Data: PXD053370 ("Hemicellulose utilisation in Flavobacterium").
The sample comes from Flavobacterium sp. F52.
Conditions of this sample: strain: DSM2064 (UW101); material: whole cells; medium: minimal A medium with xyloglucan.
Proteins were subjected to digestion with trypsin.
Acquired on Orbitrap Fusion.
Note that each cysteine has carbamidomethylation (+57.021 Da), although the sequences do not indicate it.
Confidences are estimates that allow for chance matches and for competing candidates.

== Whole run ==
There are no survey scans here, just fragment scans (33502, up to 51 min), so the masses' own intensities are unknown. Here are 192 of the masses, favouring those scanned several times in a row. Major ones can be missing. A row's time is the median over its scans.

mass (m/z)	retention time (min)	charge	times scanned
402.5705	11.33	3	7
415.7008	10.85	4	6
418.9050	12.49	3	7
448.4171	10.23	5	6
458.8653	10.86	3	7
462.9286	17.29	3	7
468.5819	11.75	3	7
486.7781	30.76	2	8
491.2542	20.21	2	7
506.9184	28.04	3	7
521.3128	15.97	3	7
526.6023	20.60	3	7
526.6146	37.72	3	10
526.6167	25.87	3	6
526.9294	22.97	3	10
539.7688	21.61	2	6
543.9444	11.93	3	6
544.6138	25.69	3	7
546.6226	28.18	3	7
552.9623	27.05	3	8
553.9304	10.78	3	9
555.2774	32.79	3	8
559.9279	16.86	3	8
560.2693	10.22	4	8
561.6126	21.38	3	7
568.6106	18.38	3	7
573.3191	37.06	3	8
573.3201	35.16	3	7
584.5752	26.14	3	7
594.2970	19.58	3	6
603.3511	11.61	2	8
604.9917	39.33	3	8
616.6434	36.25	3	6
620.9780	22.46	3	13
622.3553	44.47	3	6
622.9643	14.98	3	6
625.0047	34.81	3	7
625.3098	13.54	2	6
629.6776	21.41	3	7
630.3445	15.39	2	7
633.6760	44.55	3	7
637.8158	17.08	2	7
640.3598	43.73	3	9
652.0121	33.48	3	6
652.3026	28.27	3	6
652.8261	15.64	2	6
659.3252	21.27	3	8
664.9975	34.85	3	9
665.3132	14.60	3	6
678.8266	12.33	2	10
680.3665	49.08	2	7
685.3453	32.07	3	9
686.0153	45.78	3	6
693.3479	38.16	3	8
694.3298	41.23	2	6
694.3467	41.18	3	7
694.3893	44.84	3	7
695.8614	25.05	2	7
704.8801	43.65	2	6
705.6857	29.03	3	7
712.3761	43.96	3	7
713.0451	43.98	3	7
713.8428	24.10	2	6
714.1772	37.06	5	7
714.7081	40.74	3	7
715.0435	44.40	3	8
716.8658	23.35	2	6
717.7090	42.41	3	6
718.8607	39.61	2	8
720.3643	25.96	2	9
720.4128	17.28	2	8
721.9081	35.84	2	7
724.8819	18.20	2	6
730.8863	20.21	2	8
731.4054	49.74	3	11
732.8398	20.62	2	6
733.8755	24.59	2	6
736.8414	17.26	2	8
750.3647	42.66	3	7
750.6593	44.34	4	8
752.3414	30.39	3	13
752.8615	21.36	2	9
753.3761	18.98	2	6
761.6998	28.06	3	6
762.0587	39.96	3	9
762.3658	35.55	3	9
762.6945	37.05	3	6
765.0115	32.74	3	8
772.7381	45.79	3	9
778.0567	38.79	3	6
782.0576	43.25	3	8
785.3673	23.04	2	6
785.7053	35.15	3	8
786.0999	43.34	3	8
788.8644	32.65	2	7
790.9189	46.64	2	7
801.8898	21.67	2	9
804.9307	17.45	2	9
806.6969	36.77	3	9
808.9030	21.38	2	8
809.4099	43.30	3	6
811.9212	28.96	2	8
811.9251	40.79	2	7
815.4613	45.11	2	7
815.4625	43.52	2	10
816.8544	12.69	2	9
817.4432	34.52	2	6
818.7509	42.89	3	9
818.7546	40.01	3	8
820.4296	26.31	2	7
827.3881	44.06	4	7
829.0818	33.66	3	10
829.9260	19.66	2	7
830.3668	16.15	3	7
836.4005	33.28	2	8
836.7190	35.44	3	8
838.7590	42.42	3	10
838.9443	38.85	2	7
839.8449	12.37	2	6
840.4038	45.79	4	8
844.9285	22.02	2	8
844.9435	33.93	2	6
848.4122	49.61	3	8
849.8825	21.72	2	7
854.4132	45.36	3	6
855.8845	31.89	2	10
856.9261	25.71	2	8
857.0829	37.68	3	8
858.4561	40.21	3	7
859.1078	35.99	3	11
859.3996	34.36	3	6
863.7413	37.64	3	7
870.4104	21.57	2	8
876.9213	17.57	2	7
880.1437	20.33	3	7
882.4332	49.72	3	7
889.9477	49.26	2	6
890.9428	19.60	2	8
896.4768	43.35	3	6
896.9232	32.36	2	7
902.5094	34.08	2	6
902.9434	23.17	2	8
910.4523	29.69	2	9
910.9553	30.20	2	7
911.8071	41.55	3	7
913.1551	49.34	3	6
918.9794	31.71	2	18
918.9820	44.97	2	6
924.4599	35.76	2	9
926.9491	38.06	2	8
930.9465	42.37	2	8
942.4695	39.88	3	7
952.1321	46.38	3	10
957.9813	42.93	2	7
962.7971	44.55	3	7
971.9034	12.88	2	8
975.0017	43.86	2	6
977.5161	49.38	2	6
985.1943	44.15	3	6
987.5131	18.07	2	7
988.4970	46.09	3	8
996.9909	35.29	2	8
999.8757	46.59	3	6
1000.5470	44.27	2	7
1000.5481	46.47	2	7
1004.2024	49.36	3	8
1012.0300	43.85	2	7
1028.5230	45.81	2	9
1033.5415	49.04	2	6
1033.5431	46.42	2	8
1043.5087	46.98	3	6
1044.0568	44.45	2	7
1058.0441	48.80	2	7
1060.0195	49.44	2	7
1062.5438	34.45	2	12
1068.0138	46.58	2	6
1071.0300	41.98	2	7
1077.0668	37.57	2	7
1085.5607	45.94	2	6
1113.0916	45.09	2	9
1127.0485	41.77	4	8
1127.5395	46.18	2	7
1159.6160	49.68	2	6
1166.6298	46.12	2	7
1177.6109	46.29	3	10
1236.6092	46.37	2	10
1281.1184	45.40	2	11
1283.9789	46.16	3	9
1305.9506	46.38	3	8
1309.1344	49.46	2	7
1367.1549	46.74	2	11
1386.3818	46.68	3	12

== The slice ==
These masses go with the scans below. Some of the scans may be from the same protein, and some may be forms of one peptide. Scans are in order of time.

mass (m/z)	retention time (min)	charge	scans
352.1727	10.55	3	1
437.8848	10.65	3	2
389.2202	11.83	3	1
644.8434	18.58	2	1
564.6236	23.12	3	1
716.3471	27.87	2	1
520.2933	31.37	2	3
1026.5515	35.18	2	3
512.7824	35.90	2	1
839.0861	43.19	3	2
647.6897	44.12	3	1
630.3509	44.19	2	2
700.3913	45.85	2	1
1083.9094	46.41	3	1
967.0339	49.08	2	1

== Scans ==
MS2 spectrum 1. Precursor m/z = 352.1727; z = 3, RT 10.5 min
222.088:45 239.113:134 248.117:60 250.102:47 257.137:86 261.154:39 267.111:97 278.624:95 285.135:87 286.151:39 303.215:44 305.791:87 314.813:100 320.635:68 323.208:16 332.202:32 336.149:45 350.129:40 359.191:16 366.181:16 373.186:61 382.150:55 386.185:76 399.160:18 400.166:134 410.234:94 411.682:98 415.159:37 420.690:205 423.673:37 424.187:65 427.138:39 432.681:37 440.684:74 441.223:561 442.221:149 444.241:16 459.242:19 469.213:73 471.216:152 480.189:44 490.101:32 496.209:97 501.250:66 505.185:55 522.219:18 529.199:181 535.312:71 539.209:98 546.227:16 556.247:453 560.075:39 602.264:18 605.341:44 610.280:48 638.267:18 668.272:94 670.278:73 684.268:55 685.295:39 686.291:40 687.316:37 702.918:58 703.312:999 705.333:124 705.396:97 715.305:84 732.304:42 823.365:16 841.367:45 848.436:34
Top hit: ITHFDHER (99%)
Annotation: {"239.113": "int(TH)", "257.137": "int(HF-CO)", "267.111": "int(HE)", "278.624": "y4^2", "285.135": "int(HF)", "286.151": "y2-H2O", "386.185": "int(THF)", "411.682": "y6-H2O^2", "420.690": "y6^2", "424.187": "y3-NH3", "441.223": "y3", "471.216": "y7^2", "556.247": "y4", "685.295": "y5-H2O", "686.291": "y5-NH3", "703.312": "y5", "823.365": "y6-NH3"}

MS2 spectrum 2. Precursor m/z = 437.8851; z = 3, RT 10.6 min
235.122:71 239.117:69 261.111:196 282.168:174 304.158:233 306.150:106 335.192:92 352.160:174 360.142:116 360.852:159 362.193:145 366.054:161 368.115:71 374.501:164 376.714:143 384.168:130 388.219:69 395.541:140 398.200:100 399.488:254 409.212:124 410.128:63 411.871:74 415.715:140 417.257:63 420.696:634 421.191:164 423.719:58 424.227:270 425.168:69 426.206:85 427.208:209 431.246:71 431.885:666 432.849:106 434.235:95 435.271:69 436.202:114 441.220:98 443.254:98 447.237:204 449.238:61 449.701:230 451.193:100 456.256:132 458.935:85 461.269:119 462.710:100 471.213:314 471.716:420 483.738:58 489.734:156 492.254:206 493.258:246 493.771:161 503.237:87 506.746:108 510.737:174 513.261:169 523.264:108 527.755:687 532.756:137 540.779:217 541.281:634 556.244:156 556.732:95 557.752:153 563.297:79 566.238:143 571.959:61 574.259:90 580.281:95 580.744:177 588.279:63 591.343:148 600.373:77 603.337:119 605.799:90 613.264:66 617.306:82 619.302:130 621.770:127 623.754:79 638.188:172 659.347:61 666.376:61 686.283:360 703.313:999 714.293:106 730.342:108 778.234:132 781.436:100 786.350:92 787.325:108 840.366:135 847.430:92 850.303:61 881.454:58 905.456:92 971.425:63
Against scan 1, the neutral mass is about 257.14 Da heavier. Recurring here: scan 1's y3, y4, y5 and y7^2.
Top hit: EKITHFDHER (99%)
Annotation: {"304.158": "y2", "352.160": "y5^2", "427.208": "b7-H2O^2", "431.885": "precursor-H2O^3", "441.220": "y3", "471.213": "y7^2", "527.755": "y8^2", "556.244": "y4", "686.283": "y5-NH3", "703.313": "y5", "840.366": "y6"}

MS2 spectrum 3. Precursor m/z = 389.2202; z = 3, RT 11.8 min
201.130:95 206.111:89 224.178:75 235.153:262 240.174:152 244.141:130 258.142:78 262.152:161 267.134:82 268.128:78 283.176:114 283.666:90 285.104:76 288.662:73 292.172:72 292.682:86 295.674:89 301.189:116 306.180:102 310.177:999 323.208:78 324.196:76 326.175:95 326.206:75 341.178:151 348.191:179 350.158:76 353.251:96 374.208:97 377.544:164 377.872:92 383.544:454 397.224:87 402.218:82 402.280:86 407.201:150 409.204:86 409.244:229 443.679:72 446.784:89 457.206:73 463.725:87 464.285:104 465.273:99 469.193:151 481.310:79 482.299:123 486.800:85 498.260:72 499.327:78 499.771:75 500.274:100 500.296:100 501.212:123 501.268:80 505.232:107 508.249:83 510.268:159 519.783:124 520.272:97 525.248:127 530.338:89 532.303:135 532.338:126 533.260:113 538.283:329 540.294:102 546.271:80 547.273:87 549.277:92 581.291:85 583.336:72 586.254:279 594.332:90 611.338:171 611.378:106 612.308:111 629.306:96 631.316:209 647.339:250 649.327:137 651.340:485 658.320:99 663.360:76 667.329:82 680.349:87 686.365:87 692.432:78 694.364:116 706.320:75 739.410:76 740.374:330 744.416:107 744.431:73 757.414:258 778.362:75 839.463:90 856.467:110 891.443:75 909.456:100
Top hit: KKIEEEVYK (98%)
Annotation: {"240.174": "b2-NH3", "306.180": "b5-NH3^2", "310.177": "y2", "353.251": "b3-NH3", "383.544": "precursor-NH3^3", "409.244": "y3", "481.310": "b4-H2O", "482.299": "b4-NH3", "499.327": "b4", "500.274": "int(KIEE)", "501.268": "b8-H2O^2", "510.268": "b8^2", "520.272": "y4-H2O", "538.283": "y4", "611.338": "b5-NH3", "649.327": "y5-H2O", "667.329": "y5", "739.410": "b6-H2O", "740.374": "b6-NH3", "757.414": "b6", "778.362": "y6-H2O", "839.463": "b7-NH3", "856.467": "b7", "891.443": "y7-H2O", "909.456": "y7"}

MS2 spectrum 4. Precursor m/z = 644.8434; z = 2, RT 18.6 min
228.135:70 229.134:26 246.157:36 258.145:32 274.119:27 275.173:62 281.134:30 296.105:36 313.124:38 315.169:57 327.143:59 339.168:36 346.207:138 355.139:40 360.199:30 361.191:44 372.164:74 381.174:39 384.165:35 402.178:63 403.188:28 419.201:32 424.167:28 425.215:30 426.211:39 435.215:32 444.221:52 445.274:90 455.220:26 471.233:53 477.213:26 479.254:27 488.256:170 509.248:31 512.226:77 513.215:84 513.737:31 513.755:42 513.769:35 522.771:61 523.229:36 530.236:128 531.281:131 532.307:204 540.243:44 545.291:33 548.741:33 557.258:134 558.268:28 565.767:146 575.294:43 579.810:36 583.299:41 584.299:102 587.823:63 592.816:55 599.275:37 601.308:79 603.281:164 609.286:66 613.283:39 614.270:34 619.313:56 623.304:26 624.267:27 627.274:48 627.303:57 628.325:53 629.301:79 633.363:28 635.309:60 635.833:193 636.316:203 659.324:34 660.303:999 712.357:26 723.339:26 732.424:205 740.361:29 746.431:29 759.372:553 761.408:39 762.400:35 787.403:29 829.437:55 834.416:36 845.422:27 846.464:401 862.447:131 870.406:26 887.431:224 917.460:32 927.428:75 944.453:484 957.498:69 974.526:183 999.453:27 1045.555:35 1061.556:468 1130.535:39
Top hit: NLSQNSLSVAQK (99%)
Annotation: {"228.135": "b2", "258.145": "y2-NH3", "275.173": "y2", "315.169": "b3", "346.207": "y3", "425.215": "b4-H2O", "445.274": "y4", "479.254": "y9-NH3^2", "522.771": "y10-NH3^2", "531.281": "y10^2", "532.307": "y5", "540.243": "b5-NH3", "587.823": "y11^2", "627.274": "b6-NH3", "635.833": "precursor-H2O^2", "732.424": "y7", "740.361": "b7-NH3", "829.437": "y8-NH3", "846.464": "y8", "957.498": "y9-NH3", "974.526": "y9", "1061.556": "y10"}

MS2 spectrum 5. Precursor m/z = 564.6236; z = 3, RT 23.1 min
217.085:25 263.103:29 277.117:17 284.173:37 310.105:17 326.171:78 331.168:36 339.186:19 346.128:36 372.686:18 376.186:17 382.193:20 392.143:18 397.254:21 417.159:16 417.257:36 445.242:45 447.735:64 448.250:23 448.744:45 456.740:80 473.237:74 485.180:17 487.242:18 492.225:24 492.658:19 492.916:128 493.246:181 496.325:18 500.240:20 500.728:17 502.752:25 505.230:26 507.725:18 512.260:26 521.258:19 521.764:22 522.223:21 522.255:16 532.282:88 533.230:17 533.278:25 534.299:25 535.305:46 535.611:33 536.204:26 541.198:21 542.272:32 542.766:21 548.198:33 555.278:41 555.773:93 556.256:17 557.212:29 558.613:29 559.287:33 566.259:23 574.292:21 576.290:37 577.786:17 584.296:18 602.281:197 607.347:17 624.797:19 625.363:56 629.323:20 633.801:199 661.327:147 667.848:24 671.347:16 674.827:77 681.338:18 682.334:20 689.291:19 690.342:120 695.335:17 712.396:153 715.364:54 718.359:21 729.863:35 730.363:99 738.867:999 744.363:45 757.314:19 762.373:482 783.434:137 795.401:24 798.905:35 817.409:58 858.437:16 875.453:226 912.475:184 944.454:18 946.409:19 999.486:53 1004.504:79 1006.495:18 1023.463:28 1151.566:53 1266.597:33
Top hit: SKPLDFEITEDRNK (99%)
Annotation: {"263.103": "int(DF)", "277.117": "int(FE)", "326.171": "int(PLD)", "331.168": "y5^2", "372.686": "y6-H2O^2", "376.186": "int(LDF)", "392.143": "int(DFE)", "417.257": "y3", "456.740": "b8-H2O^2", "473.237": "int(PLDF)", "492.916": "y12^3", "493.246": "y12^3 13C", "502.752": "y8^2", "505.230": "int(LDFE)", "532.282": "y4", "535.611": "y13^3", "558.613": "precursor-H2O^3", "576.290": "y9^2", "602.281": "int(PLDFE)", "624.797": "y10-H2O^2", "633.801": "y10^2", "661.327": "y5", "671.347": "b6-NH3", "681.338": "y11-H2O^2", "690.342": "y11^2", "715.364": "int(PLDFEI)", "729.863": "y12-H2O^2", "730.363": "y12-NH3^2", "738.867": "y12^2", "744.363": "y6-H2O", "762.373": "y6", "817.409": "b7", "858.437": "y7-NH3", "875.453": "y7", "912.475": "b8-H2O", "1004.504": "y8", "1151.566": "y9", "1266.597": "y10"}

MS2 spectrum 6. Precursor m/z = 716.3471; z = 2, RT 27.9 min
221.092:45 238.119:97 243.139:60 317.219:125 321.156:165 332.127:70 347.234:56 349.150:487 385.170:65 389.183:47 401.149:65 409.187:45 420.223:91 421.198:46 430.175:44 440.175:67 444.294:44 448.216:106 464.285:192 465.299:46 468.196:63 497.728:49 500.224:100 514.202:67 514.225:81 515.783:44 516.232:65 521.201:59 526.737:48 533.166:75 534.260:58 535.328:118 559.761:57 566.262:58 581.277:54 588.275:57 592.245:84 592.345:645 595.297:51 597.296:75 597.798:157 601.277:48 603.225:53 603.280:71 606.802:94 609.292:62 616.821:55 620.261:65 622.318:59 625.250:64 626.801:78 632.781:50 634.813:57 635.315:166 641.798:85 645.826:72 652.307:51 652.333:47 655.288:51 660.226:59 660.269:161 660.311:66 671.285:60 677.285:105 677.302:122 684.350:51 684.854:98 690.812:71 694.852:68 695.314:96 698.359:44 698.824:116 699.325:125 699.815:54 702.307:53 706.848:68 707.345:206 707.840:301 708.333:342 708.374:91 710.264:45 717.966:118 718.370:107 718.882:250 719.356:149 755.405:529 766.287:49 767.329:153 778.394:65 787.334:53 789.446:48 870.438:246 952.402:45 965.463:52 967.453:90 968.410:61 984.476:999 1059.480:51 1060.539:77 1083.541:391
Top hit: YGQVNDYGAFVAK (99%)
Annotation: {"221.092": "b2", "317.219": "y3", "321.156": "a3", "332.127": "b3-NH3", "349.150": "b3", "420.223": "a4", "448.216": "b4", "464.285": "y4", "535.328": "y5", "592.345": "y6", "597.296": "y11-H2O^2", "597.798": "y11-NH3^2", "634.813": "y12^2", "660.269": "b6-NH3", "677.285": "b6", "707.345": "precursor-H2O^2", "707.840": "precursor-NH3^2", "755.405": "y7", "870.438": "y8", "967.453": "y9-NH3", "968.410": "b9", "984.476": "y9", "1083.541": "y10"}

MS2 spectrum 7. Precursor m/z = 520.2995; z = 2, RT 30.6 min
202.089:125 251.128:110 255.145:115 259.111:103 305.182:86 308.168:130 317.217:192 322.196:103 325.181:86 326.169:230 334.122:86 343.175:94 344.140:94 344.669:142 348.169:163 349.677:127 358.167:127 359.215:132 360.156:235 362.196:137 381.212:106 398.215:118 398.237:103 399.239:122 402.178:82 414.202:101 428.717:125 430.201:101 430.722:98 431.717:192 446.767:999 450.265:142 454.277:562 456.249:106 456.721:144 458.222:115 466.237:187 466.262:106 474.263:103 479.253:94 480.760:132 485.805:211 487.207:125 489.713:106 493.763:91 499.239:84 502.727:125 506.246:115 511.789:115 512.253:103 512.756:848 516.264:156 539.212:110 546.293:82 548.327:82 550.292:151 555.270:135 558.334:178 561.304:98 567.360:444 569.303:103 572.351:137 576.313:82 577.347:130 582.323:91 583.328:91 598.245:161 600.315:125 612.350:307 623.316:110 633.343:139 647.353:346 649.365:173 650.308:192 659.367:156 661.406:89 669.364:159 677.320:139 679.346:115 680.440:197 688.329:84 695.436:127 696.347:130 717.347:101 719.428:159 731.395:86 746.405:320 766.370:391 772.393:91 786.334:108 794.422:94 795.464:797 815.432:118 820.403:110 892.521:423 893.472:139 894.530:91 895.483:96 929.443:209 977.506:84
Top hit: FPDLIHAVK (99%)
Annotation: {"308.168": "int(HAV)", "317.217": "y3", "326.169": "int(PDL)", "360.156": "b3", "362.196": "b6^2", "398.237": "y7^2", "446.767": "y8^2", "454.277": "y4", "511.789": "precursor-NH3^2", "567.360": "y5", "576.313": "int(PDLIH)", "647.353": "int(PDLIHA)", "680.440": "y6", "794.422": "b7", "795.464": "y7", "892.521": "y8", "893.472": "b8"}

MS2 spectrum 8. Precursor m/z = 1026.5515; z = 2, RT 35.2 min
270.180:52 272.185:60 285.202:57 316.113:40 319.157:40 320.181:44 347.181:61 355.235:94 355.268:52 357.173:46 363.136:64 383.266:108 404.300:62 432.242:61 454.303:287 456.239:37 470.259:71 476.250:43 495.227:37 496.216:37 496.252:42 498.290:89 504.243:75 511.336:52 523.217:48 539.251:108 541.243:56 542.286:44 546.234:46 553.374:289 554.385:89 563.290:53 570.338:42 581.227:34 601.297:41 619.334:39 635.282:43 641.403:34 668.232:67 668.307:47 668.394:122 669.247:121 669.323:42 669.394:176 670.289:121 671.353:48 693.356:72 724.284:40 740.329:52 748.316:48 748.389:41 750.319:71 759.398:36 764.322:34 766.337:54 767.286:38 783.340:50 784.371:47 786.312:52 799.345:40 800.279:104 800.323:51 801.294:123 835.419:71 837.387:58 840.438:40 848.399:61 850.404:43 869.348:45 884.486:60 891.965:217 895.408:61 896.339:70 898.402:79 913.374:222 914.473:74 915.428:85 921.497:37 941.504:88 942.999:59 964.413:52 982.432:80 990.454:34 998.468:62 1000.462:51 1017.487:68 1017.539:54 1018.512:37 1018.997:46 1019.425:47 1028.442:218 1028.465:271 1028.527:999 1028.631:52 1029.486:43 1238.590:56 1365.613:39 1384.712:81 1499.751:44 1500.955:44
Top hit: VAVLAVDPSSSISHGSILGDK (60%); VAVLAVDPSSSLSHGSILGDK (30%)
Leucine and isoleucine cannot be told apart here.
Annotation (top candidate): {"270.180": "b3", "319.157": "y3", "355.268": "a4", "383.266": "b4", "432.242": "y4", "454.303": "b5", "553.374": "b6", "668.394": "b7", "835.419": "y17^2", "891.965": "y18^2", "921.497": "b10-H2O", "941.504": "y19^2", "1017.539": "precursor-H2O^2", "1384.712": "y14", "1499.751": "y15"}

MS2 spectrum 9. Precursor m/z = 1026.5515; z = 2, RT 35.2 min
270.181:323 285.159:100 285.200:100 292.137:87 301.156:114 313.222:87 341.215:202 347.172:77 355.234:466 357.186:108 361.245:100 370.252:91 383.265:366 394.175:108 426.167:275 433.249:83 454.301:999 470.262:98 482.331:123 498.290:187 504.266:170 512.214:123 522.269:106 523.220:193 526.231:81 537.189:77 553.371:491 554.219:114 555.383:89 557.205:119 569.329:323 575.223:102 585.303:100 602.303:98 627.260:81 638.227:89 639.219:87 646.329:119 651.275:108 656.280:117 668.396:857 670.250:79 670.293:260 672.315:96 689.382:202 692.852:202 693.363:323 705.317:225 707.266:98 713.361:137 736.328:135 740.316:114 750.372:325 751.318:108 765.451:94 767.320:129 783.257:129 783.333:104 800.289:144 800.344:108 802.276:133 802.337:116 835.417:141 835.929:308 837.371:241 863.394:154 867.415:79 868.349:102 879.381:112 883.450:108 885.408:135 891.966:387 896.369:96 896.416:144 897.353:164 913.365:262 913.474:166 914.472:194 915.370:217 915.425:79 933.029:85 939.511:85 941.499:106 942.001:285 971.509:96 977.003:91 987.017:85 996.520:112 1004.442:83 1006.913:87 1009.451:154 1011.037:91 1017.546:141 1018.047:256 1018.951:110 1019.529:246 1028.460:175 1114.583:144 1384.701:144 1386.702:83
Top hit: VAVLAVDPSSSISHGSILGDK (65%); VAVLAVDPSSSLSHGSILGDK (30%)
Leucine and isoleucine cannot be told apart here.
Annotation (top candidate): {"270.181": "b3", "355.234": "int(AVLA)", "383.265": "b4", "454.301": "b5", "553.371": "b6", "668.396": "b7", "689.382": "y7", "692.852": "y14^2", "750.372": "y15^2", "765.451": "b8", "835.417": "y17^2", "883.450": "y18-NH3^2", "891.966": "y18^2", "913.474": "y9", "939.511": "b10", "941.499": "y19^2", "1017.546": "precursor-H2O^2", "1018.047": "precursor-NH3^2", "1384.701": "y14"}

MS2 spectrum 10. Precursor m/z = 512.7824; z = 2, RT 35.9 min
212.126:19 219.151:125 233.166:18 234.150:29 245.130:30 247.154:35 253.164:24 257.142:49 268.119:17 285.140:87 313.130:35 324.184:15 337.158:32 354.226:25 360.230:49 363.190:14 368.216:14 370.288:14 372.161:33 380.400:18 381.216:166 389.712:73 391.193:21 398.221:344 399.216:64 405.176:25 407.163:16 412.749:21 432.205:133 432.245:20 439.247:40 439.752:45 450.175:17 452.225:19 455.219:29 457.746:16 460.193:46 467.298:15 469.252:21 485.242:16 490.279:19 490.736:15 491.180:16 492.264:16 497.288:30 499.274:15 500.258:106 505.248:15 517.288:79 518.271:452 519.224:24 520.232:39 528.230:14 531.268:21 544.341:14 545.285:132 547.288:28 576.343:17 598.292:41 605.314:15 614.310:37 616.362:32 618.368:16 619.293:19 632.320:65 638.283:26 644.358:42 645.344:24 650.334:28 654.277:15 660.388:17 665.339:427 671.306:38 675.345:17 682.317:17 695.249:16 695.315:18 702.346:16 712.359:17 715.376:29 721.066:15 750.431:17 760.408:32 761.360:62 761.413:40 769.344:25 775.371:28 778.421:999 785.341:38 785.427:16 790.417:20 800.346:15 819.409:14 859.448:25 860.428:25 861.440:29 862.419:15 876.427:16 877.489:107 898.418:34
Top hit: FVLFHFSK (99%)
Annotation: {"219.151": "a2", "360.230": "b3", "381.216": "y3", "389.712": "y6^2", "398.221": "int(LFH)", "432.205": "int(FHF)", "439.247": "y7^2", "439.752": "y7^2 13C", "497.288": "int(VLFH)", "500.258": "y4-H2O", "518.271": "y4", "545.285": "int(LFHF)", "616.362": "a5", "644.358": "b5", "665.339": "y5", "760.408": "y6-H2O", "761.413": "y6-NH3", "778.421": "y6", "877.489": "y7"}

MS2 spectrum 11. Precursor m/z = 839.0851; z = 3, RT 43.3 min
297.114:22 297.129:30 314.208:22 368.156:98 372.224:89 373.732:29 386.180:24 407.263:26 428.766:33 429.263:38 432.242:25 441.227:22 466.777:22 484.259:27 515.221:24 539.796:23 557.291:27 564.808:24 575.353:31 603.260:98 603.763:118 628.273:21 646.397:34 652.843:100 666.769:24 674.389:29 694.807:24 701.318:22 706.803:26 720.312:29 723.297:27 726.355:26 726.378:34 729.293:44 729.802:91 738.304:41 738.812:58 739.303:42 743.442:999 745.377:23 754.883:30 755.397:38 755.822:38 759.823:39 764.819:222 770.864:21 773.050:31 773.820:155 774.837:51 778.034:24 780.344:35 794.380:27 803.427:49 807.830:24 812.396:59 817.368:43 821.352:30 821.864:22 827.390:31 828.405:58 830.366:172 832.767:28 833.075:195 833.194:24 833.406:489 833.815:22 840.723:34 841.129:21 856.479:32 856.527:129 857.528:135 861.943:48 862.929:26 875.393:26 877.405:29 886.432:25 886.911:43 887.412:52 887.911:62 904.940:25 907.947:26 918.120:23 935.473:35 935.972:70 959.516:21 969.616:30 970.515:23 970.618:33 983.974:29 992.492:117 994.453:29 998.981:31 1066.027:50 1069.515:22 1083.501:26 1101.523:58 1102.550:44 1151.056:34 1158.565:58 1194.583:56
Top hit: QANAFNFVDGFPEKFETLVGER (90%)
Annotation: {"297.114": "b3-NH3", "314.208": "int(TLV)", "368.156": "b4-NH3", "515.221": "b5-NH3", "539.796": "y9^2", "628.273": "b6-H2O", "652.843": "y11^2", "674.389": "y6", "726.378": "y12^2", "754.883": "y13^2", "803.427": "y7", "812.396": "y14^2", "833.075": "precursor-H2O^3", "833.406": "precursor-NH3^3", "861.943": "y15^2", "875.393": "b8-NH3", "935.473": "y16^2", "935.972": "y16^2 13C", "983.974": "y17-NH3^2", "992.492": "y17^2", "1066.027": "y18^2", "1069.515": "b19-NH3^2", "1158.565": "y20^2"}

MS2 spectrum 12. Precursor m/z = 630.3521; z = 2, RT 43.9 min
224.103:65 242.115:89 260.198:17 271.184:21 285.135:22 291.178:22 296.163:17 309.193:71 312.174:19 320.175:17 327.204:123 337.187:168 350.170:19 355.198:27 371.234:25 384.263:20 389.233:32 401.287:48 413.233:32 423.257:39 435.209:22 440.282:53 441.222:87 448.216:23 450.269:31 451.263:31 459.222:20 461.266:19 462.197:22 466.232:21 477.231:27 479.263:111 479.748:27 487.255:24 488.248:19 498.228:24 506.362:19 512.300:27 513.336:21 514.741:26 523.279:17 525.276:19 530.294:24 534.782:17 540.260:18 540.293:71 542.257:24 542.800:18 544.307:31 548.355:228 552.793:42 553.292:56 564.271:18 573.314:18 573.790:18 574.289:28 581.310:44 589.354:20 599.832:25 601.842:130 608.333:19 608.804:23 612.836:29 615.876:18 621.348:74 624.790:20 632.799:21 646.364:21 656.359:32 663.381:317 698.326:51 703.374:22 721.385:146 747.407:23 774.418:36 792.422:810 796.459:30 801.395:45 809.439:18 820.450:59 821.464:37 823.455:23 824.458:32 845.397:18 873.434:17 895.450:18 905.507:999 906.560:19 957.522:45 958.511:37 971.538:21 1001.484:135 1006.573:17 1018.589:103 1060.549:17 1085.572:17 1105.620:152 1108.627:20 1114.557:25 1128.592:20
Top hit: GPSLLEDFILR (99%)
Annotation: {"224.103": "b3-H2O", "242.115": "b3", "327.204": "a4", "337.187": "b4-H2O", "355.198": "b4", "384.263": "y3-NH3", "401.287": "y3", "450.269": "b5-H2O", "544.307": "y9-H2O^2", "548.355": "y4", "601.842": "y10^2", "621.348": "precursor-H2O^2", "663.381": "y5", "774.418": "y6-H2O", "792.422": "y6", "905.507": "y7", "1018.589": "y8", "1105.620": "y9"}

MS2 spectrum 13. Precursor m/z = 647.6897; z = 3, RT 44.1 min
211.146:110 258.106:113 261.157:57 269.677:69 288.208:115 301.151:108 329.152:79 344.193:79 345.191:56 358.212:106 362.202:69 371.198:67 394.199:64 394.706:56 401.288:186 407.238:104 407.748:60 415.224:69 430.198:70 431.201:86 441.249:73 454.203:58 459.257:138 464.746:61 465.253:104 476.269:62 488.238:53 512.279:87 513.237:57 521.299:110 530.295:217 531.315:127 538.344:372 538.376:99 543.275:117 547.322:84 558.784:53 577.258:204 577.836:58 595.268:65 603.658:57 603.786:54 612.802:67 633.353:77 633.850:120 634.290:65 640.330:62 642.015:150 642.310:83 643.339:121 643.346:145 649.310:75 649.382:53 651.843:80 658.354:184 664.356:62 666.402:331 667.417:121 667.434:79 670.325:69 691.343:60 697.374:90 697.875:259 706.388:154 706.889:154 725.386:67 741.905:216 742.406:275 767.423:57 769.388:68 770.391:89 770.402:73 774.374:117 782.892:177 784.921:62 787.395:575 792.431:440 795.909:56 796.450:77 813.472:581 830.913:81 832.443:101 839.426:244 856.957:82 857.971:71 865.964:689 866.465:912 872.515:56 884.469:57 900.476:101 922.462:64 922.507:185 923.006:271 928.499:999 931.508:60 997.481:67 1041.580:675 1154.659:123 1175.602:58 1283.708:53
Top hit: PLFTAQEIIDFQHLIR (99%)
Annotation: {"211.146": "b2", "258.106": "int(QE)", "261.157": "int(LF)", "269.677": "y4^2", "301.151": "int(TAQ)", "358.212": "b3", "401.288": "y3", "407.238": "y6^2", "441.249": "b4-H2O", "459.257": "b4", "464.746": "y7^2", "512.279": "b5-H2O", "521.299": "y8^2", "530.295": "b5", "538.344": "y4", "577.836": "y9^2", "633.353": "y10-H2O^2", "633.850": "y10-NH3^2", "642.015": "precursor-NH3^3", "649.382": "y5-NH3", "658.354": "b6", "666.402": "y5", "697.374": "y11-H2O^2", "697.875": "y11-NH3^2", "706.388": "y11^2", "706.889": "y11^2 13C", "741.905": "y12^2", "742.406": "y12^2 13C", "769.388": "b7-H2O", "787.395": "b7", "792.431": "y13^2", "796.450": "y6-NH3", "813.472": "y6", "856.957": "y14-H2O^2", "865.964": "y14^2", "866.465": "y14^2 13C", "900.476": "b8", "922.507": "y15^2", "923.006": "y15^2 13C", "928.499": "y7", "1041.580": "y8", "1154.659": "y9", "1283.708": "y10"}

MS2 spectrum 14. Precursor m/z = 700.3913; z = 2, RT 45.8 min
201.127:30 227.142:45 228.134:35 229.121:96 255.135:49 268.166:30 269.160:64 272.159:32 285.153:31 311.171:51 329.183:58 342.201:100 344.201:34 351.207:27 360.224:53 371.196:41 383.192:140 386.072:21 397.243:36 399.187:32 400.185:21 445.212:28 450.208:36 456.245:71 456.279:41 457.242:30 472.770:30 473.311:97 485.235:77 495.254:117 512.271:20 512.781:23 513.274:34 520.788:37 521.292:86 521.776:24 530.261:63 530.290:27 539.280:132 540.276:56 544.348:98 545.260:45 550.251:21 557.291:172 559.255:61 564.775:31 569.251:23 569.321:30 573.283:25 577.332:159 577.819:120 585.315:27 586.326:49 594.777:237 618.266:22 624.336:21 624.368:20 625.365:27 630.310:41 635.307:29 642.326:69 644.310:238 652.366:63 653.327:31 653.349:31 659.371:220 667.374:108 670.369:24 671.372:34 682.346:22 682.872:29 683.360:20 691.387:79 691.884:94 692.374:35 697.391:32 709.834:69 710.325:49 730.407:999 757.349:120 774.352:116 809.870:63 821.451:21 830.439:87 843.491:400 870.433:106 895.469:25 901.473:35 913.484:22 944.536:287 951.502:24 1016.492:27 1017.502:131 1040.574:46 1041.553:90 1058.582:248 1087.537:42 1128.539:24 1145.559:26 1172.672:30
Top hit: DILNTIADALNVK (99%)
Annotation: {"201.127": "a2", "228.134": "int(LN)", "229.121": "b2", "311.171": "int(LNT-H2O)", "329.183": "int(LNT)", "342.201": "b3", "360.224": "y3", "456.245": "b4", "456.279": "y4-NH3", "472.770": "y9^2", "473.311": "y4", "520.788": "y10-H2O^2", "539.280": "b5-H2O", "544.348": "y5", "557.291": "b5", "577.332": "y11-H2O^2", "577.819": "y11-NH3^2", "586.326": "y11^2", "652.366": "b6-H2O", "653.349": "b6-NH3", "659.371": "y6", "670.369": "b6", "691.387": "precursor-H2O^2", "691.884": "precursor-NH3^2", "730.407": "y7", "843.491": "y8", "944.536": "y9", "1040.574": "b10", "1041.553": "y10-NH3", "1058.582": "y10"}

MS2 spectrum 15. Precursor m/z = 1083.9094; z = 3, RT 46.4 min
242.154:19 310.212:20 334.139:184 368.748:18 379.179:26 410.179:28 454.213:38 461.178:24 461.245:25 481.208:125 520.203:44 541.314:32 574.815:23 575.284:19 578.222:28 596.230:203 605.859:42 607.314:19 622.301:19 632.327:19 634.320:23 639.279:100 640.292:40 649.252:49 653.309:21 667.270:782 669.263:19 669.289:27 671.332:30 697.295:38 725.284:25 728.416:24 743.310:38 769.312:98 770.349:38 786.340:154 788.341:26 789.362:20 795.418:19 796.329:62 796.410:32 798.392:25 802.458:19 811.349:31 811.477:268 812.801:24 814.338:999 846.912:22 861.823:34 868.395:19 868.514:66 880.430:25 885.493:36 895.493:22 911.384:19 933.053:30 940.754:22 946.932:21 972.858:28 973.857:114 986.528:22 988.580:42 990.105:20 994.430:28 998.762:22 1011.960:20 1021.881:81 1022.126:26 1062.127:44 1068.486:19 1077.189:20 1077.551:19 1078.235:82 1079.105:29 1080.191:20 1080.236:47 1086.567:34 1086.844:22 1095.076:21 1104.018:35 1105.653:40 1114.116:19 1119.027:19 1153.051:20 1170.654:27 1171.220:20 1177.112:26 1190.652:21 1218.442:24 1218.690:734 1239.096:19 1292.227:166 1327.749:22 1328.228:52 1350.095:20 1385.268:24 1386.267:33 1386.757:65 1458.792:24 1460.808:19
Top hit: DAFFDAFPESFLQIPTTLKPVPEAILNTK (90%)
Annotation: {"334.139": "b3", "481.208": "b4", "541.314": "y10^2", "578.222": "b5-H2O", "596.230": "b5", "639.279": "a6", "649.252": "b6-H2O", "667.270": "b6", "786.340": "a7", "796.329": "b7-H2O", "811.477": "y15^2", "814.338": "b7", "885.493": "y8", "911.384": "b8", "972.858": "y26^3", "988.580": "y18^2", "1021.881": "y27^3", "1062.127": "y19^2", "1078.235": "precursor-NH3^3", "1105.653": "y20^2", "1218.690": "y22^2", "1292.227": "y23^2", "1327.749": "y24^2", "1385.268": "y25^2", "1458.792": "y26^2"}

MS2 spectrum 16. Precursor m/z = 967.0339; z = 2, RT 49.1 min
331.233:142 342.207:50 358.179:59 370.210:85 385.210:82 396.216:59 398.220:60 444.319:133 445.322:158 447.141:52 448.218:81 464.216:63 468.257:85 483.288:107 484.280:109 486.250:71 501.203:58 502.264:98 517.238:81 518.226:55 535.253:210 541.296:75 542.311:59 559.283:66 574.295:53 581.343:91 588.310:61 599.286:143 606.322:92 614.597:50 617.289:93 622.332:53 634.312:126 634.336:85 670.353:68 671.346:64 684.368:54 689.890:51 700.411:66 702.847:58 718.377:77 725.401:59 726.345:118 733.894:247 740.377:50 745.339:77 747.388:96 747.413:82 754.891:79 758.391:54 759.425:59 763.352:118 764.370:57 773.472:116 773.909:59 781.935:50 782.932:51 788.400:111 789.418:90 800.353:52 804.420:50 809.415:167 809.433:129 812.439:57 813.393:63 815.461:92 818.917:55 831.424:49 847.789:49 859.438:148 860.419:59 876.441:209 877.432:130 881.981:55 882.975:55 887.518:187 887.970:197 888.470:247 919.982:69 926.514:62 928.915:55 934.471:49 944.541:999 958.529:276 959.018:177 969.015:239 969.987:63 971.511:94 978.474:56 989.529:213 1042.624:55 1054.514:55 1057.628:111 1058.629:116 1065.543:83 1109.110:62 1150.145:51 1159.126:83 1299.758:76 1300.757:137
Top hit: GLYNSVELLGNTEVILAK (99%)
Annotation: {"331.233": "y3", "444.319": "y4", "448.218": "b4", "464.216": "int(YNSV)", "517.238": "b5-H2O", "518.226": "b5-NH3", "535.253": "b5", "606.322": "a6", "617.289": "b6-NH3", "634.312": "b6", "745.339": "b7-H2O", "763.352": "b7", "773.472": "y7", "876.441": "b8", "881.981": "y16^2", "887.518": "y8", "926.514": "y9-H2O", "944.541": "y9", "958.529": "precursor-NH3^2", "971.511": "b9-H2O", "989.529": "b9", "1057.628": "y10", "1058.629": "y10 13C", "1299.758": "y12"}

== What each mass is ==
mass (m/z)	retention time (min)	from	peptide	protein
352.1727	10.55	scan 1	ITHFDHER	Catalase (A0ABY0LUA0)
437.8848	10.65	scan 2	EKITHFDHER	Catalase (A0ABY0LUA0)
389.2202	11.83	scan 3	KKIEEEVYK	BatD domain containing protein (A0A444W104)
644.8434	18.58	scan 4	NLSQNSLSVAQK	-
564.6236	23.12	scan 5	SKPLDFEITEDRNK	BatD domain containing protein (A0A444W104)
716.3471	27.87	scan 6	YGQVNDYGAFVAK	-
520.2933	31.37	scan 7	FPDLIHAVK	Catalase (A0ABY0LUA0)
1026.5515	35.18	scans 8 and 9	VAVLAVDPSSSISHGSILGDK (I or L uncertain)	Methylmalonyl-CoA mutase metallochaperone MeaB (A0ABY0LVS8)
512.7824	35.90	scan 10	FVLFHFSK	-
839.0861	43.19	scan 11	QANAFNFVDGFPEKFETLVGER	-
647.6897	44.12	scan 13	PLFTAQEIIDFQHLIR	-
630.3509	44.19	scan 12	GPSLLEDFILR	Catalase (A0ABY0LUA0)
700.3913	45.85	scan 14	DILNTIADALNVK	-
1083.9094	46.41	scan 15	DAFFDAFPESFLQIPTTLKPVPEAILNTK	-
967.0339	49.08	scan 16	GLYNSVELLGNTEVILAK	-

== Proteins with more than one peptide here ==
- Scans 1, 2, 7 and 12: 4 peptides of Catalase (SAMN02927916_2830, A0ABY0LUA0, Flavobacterium anhuiense). These scans cover residues 52-72 and 165-173 of its 714 residues.
- Scans 3 and 5: 2 peptides of BatD domain containing protein (NU08_1704, A0A444W104, Flavobacterium anhuiense). These scans cover residues 175-183 and 276-289 of its 545 residues.